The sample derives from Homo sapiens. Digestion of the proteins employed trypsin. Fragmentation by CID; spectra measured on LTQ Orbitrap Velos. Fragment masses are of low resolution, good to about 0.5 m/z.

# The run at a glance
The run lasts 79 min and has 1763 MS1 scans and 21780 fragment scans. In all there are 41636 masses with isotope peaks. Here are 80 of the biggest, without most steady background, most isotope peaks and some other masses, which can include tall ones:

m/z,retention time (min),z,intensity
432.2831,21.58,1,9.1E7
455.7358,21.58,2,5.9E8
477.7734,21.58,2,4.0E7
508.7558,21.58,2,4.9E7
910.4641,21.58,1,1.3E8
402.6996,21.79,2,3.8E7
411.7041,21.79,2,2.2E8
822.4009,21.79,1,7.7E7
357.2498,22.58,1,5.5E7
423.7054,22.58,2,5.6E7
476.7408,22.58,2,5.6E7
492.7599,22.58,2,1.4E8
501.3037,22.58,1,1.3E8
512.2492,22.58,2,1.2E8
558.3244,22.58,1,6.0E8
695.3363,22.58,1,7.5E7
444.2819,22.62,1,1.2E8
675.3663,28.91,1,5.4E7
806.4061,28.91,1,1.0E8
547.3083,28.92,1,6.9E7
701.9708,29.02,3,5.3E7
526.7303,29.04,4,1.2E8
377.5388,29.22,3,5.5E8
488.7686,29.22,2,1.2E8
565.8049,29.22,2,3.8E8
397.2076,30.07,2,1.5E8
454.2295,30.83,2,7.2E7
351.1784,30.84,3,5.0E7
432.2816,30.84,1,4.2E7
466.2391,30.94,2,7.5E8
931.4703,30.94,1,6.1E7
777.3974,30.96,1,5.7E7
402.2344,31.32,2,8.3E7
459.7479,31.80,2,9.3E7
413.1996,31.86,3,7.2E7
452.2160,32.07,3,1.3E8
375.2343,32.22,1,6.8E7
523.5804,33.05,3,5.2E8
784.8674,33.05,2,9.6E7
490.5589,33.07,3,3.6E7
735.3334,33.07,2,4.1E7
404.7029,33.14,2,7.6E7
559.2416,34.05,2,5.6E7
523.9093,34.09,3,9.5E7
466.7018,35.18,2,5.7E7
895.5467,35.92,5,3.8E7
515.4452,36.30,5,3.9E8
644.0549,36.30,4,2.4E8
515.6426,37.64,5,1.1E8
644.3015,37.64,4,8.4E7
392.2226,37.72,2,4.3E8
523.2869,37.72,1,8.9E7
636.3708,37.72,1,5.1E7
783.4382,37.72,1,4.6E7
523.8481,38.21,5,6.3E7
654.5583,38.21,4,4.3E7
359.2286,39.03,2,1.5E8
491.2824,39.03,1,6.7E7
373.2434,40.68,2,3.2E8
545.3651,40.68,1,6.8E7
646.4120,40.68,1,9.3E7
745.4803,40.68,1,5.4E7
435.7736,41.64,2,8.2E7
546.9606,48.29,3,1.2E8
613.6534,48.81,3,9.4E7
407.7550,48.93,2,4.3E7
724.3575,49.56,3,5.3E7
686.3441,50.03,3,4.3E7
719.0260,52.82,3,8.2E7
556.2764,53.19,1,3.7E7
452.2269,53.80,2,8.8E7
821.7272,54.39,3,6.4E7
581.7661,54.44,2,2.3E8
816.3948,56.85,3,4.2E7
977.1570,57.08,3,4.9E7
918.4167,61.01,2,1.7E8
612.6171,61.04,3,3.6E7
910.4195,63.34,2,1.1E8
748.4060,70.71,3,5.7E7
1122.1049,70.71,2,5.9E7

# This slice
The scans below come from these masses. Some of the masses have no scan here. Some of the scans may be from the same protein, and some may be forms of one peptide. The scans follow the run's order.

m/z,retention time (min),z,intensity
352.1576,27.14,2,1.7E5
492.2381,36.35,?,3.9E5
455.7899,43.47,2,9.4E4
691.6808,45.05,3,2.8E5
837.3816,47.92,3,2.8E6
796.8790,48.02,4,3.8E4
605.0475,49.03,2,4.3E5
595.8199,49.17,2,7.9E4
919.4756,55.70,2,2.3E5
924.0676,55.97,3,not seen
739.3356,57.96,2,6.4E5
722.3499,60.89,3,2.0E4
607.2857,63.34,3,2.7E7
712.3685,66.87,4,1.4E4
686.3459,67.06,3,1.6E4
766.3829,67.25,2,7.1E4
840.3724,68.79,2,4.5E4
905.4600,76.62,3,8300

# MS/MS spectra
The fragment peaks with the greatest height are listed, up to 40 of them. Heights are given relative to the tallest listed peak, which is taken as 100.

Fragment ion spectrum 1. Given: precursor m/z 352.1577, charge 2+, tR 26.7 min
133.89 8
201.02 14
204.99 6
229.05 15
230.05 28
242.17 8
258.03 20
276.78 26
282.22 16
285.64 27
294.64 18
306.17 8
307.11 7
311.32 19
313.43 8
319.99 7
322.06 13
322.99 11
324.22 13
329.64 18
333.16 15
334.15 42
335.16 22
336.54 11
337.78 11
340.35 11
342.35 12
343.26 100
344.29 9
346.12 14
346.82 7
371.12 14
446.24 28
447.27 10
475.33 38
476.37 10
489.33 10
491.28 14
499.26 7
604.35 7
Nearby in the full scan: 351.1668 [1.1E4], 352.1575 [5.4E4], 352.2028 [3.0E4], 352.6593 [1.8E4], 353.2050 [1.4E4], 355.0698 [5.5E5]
Shortlist: unidentified

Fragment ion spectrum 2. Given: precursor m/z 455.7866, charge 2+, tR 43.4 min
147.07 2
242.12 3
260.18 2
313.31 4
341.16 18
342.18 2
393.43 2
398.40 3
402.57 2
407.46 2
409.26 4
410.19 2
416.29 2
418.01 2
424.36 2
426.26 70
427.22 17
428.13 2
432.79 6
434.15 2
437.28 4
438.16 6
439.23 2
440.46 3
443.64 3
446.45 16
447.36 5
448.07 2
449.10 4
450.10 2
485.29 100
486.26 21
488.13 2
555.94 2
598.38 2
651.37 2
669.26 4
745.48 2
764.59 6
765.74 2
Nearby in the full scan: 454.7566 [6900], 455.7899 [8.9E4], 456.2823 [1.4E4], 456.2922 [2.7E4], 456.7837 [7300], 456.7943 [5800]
Shortlist:
1. IKAIPQLQ - 0.99
Protein: Large ribosomal subunit protein eL6 (RPL6, Q02878)
Explained peaks: b3 = 313.31, b4-NH3 = 409.26, b4 = 426.26, b4 13C = 427.22, parent-H2O²⁺ = 446.45, y4 = 485.29, y4 13C = 486.26, b6 = 651.37, y6 = 669.26, b7 = 764.59, b7 13C = 765.74

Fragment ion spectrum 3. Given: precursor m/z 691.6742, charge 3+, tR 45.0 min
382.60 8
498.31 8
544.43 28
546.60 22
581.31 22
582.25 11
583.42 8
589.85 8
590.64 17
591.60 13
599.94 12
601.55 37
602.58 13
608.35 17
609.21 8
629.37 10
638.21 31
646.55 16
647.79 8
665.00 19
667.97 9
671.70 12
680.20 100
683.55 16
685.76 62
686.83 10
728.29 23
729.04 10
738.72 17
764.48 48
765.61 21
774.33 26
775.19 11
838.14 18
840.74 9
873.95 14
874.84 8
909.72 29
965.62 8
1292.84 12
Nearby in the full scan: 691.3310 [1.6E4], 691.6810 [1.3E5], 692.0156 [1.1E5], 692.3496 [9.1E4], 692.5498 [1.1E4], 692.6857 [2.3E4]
Shortlist:
1. QQAAQAFIHNSLYGPGTNR - 0.99
Protein: U3 small nucleolar RNA-associated protein NOL7 (NOL7, Q9UMY1)
Explained peaks: y7²⁺ = 382.60, b9²⁺ = 498.31, y5 = 544.43, b10-H2O²⁺ = 546.60, b6-NH3 = 581.31, b6-NH3 13C = 582.25, b11-H2O²⁺ = 589.85, y6 = 601.55, y6 13C = 602.58, y11²⁺ = 608.35, b12-H2O²⁺ = 646.55, y12²⁺ = 665.00, parent-H2O³⁺ = 685.76, y13²⁺ = 738.72, y7 = 764.48, y14²⁺ = 774.33, y15²⁺ = 838.14

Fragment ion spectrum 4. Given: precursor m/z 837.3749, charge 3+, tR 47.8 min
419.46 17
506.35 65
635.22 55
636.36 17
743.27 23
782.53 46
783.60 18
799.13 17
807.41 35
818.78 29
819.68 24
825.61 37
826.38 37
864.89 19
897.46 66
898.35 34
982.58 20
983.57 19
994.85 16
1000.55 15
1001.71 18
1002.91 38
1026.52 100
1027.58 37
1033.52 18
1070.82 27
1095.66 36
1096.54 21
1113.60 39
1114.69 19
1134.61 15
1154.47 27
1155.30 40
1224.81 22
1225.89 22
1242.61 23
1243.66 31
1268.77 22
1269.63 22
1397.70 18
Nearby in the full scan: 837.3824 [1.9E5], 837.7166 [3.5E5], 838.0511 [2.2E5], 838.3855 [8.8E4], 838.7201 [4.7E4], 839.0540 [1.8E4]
Shortlist:
1. EIETYHNLLEGGQEDFESSGAGK - 0.99
Protein: Keratin, type I cytoskeletal 9 (KRT9, P35527) (or a close relative), a common contaminant
Explained peaks: y5 = 419.46, y6 = 506.35, y7 or y13²⁺ = 635.22, b13²⁺ = 743.27, y8 = 782.53, y8 13C = 783.60, b14²⁺ = 807.41, b15²⁺ = 864.89, y9 = 897.46, y9 13C = 898.35, b8-H2O = 982.58, b8 = 1000.55, b17²⁺ = 1002.91, y10 = 1026.52, y10 13C = 1027.58, b9-H2O = 1095.66, b9 = 1113.60, b9 13C = 1114.69, y21²⁺ = 1134.61, y11 = 1154.47, b10 = 1242.61, y14 = 1397.70

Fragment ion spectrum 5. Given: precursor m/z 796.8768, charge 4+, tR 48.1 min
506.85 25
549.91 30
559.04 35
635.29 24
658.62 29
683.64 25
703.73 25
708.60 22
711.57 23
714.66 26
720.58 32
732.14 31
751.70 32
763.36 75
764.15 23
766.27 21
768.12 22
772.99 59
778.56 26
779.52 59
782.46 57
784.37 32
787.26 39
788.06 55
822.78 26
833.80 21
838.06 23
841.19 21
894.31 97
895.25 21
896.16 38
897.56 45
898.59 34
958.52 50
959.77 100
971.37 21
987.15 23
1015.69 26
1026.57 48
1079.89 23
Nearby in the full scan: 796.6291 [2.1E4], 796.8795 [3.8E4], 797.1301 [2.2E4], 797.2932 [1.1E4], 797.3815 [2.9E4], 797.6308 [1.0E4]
Shortlist:
1. M[Oxidation]RLEKEIETYHNLLEGGQEDFESSGAGK at M+1 - 0.85
Protein: Keratin, type I cytoskeletal 9 (KRT9, P35527) (or a close relative), a common contaminant
Explained peaks: y7 = 635.29, b16³⁺ = 658.62, b19³⁺ = 763.36, y8 = 782.46, b14²⁺ = 894.31, y9 = 897.56, y9 13C = 898.59, b15²⁺ = 958.52, b16²⁺ = 987.15, b17²⁺ = 1015.69, y10 = 1026.57, b18²⁺ = 1079.89

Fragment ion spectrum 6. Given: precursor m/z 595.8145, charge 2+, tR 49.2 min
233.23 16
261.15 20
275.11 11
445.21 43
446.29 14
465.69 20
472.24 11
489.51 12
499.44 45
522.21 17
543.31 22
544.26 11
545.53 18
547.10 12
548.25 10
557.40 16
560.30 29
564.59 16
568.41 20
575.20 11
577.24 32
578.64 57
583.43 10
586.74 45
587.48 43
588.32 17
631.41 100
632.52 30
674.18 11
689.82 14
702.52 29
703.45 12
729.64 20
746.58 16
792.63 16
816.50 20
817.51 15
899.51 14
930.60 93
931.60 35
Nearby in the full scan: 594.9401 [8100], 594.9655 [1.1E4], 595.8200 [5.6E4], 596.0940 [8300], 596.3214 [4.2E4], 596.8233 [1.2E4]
Shortlist:
1. FLNNAWGIQK - 0.99
Protein: U3 small nucleolar RNA-associated protein NOL7 (NOL7, Q9UMY1)
Explained peaks: a2 = 233.23, b2 = 261.15, y2 = 275.11, y4 = 445.21, y4 13C = 446.29, b4-NH3 = 472.24, b4 = 489.51, b5-NH3 = 543.31, b5 = 560.30, parent-H2O²⁺ = 586.74, y5 = 631.41, y5 13C = 632.52, y6 = 702.52, y6 13C = 703.45, b6 = 746.58, y7 = 816.50, b8-NH3 = 899.51, y8 = 930.60, y8 13C = 931.60

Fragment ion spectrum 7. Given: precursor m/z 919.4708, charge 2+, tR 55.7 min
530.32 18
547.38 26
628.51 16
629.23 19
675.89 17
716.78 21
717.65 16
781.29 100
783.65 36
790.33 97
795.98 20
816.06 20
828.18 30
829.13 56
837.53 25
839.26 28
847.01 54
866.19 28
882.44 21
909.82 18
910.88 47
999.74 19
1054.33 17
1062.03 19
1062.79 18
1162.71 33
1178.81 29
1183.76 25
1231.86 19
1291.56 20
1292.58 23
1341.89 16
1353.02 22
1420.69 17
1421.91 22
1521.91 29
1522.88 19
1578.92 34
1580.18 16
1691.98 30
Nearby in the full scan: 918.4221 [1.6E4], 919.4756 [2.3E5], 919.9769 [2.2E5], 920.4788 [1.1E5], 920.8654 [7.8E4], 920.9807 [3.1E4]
Shortlist:
1. LILSLDKDTYEETGLQ - 0.99
Protein: Ribonuclease P protein subunit p40 (RPP40, O75818)
Explained peaks: y5-NH3 = 530.32, y5 = 547.38, b7 = 783.65, b14²⁺ = 790.33, parent-H2O²⁺ = 910.88, b9 = 999.74, b10 = 1162.71, y10 = 1183.76, b12 = 1420.69, b13 = 1521.91, b13 13C = 1522.88, b14 = 1578.92, b15 = 1691.98

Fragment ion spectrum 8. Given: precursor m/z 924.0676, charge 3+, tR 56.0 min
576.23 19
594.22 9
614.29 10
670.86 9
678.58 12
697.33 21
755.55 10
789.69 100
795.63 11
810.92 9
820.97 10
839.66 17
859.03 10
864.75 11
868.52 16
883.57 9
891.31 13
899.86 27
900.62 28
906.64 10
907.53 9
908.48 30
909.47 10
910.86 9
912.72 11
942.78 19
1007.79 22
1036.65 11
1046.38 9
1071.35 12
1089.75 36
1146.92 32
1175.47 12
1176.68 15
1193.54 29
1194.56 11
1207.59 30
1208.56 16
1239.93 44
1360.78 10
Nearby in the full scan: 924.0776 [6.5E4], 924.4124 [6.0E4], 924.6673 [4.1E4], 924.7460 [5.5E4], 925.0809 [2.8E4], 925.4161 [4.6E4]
Shortlist:
1. EYWDYEAHVPSWGNQDDYQLVR - 0.99
Protein: Casein kinase II subunit alpha' (CSNK2A2, P19784)
Explained peaks: b4-H2O = 576.23, b4 = 594.22, y5 = 678.58, y11²⁺ = 697.33, y13²⁺ = 789.69, b13²⁺ = 810.92, b14-H2O²⁺ = 859.03, y7 = 908.48, y7 13C = 909.47, y17²⁺ = 1007.79, y8 = 1036.65, y19²⁺ = 1146.92, b9-H2O = 1175.47, b9 = 1193.54, b9 13C = 1194.56, y10 = 1207.59, y10 13C = 1208.56, y20²⁺ = 1239.93

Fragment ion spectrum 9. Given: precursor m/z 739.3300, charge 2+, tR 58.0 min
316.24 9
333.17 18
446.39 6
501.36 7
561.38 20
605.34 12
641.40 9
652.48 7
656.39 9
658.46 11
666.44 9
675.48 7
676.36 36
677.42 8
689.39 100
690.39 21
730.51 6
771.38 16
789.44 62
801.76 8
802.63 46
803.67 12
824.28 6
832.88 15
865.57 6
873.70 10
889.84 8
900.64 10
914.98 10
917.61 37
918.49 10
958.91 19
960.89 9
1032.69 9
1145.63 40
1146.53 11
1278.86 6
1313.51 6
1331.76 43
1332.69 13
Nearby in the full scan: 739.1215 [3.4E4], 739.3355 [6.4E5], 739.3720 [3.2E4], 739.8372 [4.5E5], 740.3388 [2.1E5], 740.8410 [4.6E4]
Shortlist:
1. MTDQEAIQDLWQ - 0.99
Protein: Nucleophosmin (NPM1, P06748)
Explained peaks: y2-NH3 = 316.24, y2 = 333.17, y3 = 446.39, y4 = 561.38, b5 = 605.34, b6-H2O = 658.46, b6 = 676.36, b6 13C = 677.42, y5 = 689.39, y5 13C = 690.39, parent-H2O²⁺ = 730.51, b7-H2O = 771.38, b7 = 789.44, y6 = 802.63, y6 13C = 803.67, y7 = 873.70, b8 = 917.61, b8 13C = 918.49, b9 = 1032.69, b10 = 1145.63, b10 13C = 1146.53, b11-H2O = 1313.51, b11 = 1331.76, b11 13C = 1332.69

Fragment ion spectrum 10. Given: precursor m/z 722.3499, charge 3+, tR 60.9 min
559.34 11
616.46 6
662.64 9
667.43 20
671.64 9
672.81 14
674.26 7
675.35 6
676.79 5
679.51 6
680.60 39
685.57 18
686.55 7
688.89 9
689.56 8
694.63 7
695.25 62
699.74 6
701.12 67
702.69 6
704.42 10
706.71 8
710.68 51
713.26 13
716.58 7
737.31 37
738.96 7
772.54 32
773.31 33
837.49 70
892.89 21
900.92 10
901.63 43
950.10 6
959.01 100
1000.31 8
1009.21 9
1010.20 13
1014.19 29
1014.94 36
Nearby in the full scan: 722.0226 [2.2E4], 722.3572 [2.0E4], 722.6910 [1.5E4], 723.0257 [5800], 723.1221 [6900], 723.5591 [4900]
Shortlist:
1. M[Oxidation]TDQEAIQ[Deamidated]DLWQWRKSL - 0.50
2. M[Oxidation]TDQEAIQDLWQ[Deamidated]WRKSL - 0.40
Protein: Nucleophosmin (NPM1, P06748)
Explained peaks for the first candidate: y9²⁺ = 616.46, b6-H2O = 674.26, y5 = 689.56, parent-H2O³⁺ = 716.58, y11²⁺ = 737.31, b12²⁺ = 738.96, y12²⁺ = 773.31, y13²⁺ = 837.49, y14²⁺ = 901.63, y15-H2O²⁺ = 950.10, y15²⁺ = 959.01

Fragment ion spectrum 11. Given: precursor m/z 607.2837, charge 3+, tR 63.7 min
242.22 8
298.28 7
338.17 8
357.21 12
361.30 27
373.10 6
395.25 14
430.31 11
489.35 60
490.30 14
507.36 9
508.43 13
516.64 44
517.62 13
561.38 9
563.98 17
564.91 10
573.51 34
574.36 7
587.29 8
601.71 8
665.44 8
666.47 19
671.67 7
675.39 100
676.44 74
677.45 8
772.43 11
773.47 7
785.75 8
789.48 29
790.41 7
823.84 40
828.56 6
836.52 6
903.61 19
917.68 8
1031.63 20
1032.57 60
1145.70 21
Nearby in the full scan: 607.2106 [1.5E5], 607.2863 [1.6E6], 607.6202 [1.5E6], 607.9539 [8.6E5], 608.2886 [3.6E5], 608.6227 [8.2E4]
Relative to scan 9, this peptide measures about 342.18 Da heavier. Recurring here: that scan's b7, b8, b9 and b10. Moved by the same mass: scan 9's y2 to 675.39 (y4 here), y4 to 903.61 (y6 here), y5 to 1031.63 (y7 here).
Shortlist:
1. MTDQEAIQDLWQWR - 0.99
Protein: Nucleophosmin (NPM1, P06748)
Explained peaks: y2 = 361.30, b7²⁺ = 395.25, y3 = 489.35, y3 13C = 490.30, y7-H2O²⁺ = 507.36, y7²⁺ = 516.64, y8-H2O²⁺ = 563.98, b5-H2O = 587.29, parent-H2O³⁺ = 601.71, b11²⁺ = 666.47, y4 = 675.39, b7-NH3 = 772.43, b7-NH3 13C = 773.47, b7 = 789.48, b7 13C = 790.41, b13²⁺ = 823.84, y6 = 903.61, b8 = 917.68, y7 = 1031.63, b9 = 1032.57, b10 = 1145.70

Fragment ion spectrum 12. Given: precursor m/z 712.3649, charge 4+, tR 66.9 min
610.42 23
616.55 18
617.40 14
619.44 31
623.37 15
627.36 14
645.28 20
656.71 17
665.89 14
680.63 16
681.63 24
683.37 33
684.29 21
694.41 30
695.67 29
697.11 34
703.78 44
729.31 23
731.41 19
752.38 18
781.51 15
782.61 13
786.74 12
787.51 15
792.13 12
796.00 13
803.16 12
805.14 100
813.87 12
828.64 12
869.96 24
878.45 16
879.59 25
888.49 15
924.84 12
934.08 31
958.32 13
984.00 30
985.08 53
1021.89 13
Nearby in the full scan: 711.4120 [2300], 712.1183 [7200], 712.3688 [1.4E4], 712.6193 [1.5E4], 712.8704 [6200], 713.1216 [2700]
Shortlist:
1. VREQLGPVTQEFWDNLEKETASLR at M+1 - 0.50
Protein: Apolipoprotein A-I (APOA1, P15497, Bos taurus), a common contaminant, if the peptide is right
Explained peaks: b11²⁺ = 619.44, b6 = 683.37, y12²⁺ = 731.41, y13²⁺ = 805.14, b8 = 879.59, y16²⁺ = 984.00

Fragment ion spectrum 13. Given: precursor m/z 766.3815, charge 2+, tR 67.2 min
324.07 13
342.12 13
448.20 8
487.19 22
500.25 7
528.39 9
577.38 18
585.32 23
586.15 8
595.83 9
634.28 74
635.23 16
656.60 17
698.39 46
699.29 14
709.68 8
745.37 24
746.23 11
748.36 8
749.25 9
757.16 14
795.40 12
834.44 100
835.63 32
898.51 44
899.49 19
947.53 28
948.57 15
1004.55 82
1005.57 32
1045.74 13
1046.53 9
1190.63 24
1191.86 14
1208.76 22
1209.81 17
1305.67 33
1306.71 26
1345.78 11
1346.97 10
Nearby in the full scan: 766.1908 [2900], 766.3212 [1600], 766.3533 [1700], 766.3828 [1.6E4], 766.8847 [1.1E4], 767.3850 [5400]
Shortlist:
1. LIDWGLAEFYHPA - 0.99
Protein: Casein kinase II subunit alpha' (CSNK2A2, P19784)
Explained peaks: y3 = 324.07, b3 = 342.12, y4 = 487.19, a4 = 500.25, b4 = 528.39, b5 = 585.32, b5 13C = 586.15, y10²⁺ = 595.83, y5 = 634.28, y5 13C = 635.23, b6 = 698.39, b6 13C = 699.29, y6-H2O = 745.37, y6-H2O 13C = 746.23, y7 = 834.44, y7 13C = 835.63, b8 = 898.51, b8 13C = 899.49, y8 = 947.53, y8 13C = 948.57, y9 = 1004.55, y9 13C = 1005.57, y10 = 1190.63, b10 = 1208.76, b10 13C = 1209.81, y11 = 1305.67, y11 13C = 1306.71, b11 = 1345.78, b11 13C = 1346.97

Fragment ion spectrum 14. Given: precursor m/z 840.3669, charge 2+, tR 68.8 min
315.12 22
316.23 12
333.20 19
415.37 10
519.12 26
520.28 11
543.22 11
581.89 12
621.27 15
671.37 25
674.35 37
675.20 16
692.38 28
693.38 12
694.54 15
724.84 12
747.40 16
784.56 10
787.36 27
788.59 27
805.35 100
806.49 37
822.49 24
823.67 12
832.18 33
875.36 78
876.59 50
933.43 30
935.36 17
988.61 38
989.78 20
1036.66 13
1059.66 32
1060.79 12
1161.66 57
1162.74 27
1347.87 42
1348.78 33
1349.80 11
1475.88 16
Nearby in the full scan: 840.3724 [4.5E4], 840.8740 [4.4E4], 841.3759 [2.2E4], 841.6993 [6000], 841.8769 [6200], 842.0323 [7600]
Shortlist:
1. M[Oxidation]TDQEAIQDLWQW - 0.99
Protein: Nucleophosmin (NPM1, P06748)
Explained peaks: y2-H2O = 315.12, y2 = 333.20, y3 = 519.12, y3 13C = 520.28, b5 = 621.27, b6-H2O = 674.35, b6-H2O 13C = 675.20, b6 = 692.38, b6 13C = 693.38, y5 = 747.40, b7-H2O = 787.36, b7 = 805.35, b7 13C = 806.49, y6 = 875.36, b8 = 933.43, y7 = 988.61, y7 13C = 989.78, y8 = 1059.66, y8 13C = 1060.79, b10 = 1161.66, b10 13C = 1162.74, b11 = 1347.87, b11 13C = 1348.78, b12 = 1475.88

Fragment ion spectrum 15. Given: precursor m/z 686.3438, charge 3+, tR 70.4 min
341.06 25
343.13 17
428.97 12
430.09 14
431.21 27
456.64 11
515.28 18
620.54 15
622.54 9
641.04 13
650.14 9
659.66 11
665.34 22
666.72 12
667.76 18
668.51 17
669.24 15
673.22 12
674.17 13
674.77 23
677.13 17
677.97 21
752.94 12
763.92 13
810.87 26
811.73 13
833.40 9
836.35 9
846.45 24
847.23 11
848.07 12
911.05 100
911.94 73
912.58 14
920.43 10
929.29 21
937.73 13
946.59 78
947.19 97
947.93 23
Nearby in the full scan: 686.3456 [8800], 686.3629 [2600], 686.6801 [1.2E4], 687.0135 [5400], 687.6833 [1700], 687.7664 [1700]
Shortlist: no peptide assigned

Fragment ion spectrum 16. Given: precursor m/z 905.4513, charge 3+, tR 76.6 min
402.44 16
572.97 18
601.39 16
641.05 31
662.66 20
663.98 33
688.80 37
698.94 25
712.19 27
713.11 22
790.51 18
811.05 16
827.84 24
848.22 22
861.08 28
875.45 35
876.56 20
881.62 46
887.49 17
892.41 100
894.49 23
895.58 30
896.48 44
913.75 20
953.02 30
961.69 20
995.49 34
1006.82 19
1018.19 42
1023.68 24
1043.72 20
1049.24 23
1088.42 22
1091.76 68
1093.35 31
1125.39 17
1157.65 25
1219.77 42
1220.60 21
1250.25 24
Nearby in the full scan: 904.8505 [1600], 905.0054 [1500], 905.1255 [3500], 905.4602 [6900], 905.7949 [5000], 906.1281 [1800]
Shortlist:
1. HLPNLLDETQIFSYFSQ[Deamidated]FGTVTR - 0.40
Protein: MKI67 FHA domain-interacting nucleolar phosphoprotein (NIFK, Q9BYG3), if the peptide is right
Explained peaks: b7²⁺ = 402.44, y15²⁺ = 892.41, y8 = 896.48, b17²⁺ = 1018.19, y9 = 1043.72, b18²⁺ = 1091.76

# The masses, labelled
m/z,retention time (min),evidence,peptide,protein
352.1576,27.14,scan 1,unlabelled,-
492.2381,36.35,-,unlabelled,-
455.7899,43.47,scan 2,IKAIPQLQ,RPL6
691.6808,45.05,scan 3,QQAAQAFIHNSLYGPGTNR,NOL7
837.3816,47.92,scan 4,EIETYHNLLEGGQEDFESSGAGK,"KRT9 (or a close relative), a contaminant"
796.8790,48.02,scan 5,M[Oxidation]RLEKEIETYHNLLEGGQEDFESSGAGK at M+1,"KRT9 (or a close relative), a contaminant"
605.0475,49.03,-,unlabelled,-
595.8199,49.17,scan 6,FLNNAWGIQK,NOL7
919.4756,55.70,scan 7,LILSLDKDTYEETGLQ,RPP40
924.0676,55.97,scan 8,EYWDYEAHVPSWGNQDDYQLVR,CSNK2A2
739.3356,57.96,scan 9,MTDQEAIQDLWQ,NPM1
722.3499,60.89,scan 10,M[Oxidation]TDQEAIQ[Deamidated]DLWQWRKSL (site uncertain),NPM1
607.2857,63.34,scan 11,MTDQEAIQDLWQWR,NPM1
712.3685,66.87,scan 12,VREQLGPVTQEFWDNLEKETASLR at M+1 (only a guess),"APOA1 of Bos taurus, a contaminant, if the peptide is right"
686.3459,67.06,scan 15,unlabelled,-
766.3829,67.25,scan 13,LIDWGLAEFYHPA,CSNK2A2
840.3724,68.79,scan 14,M[Oxidation]TDQEAIQDLWQW,NPM1
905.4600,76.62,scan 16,HLPNLLDETQIFSYFSQ[Deamidated]FGTVTR (only a guess),"NIFK, if the peptide is right"

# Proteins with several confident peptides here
- Scans 3 and 6: 2 peptides of U3 small nucleolar RNA-associated protein NOL7 (NOL7, Q9UMY1). These scans cover residues 187-205 and 228-237 of its 257 residues.
- Scans 4 and 5: 2 peptides of Keratin, type I cytoskeletal 9 (KRT9, P35527), a common contaminant. These scans cover residues 445-472 of its 623 residues.
- Scans 8 and 13: 2 peptides of Casein kinase II subunit alpha' (CSNK2A2, P19784). These scans cover residues 23-44 and 174-186 of its 350 residues.
- Scans 9, 10, 11 and 14: 4 peptides of Nucleophosmin (NPM1, P06748). These scans cover residues 278-294 of its 294 residues.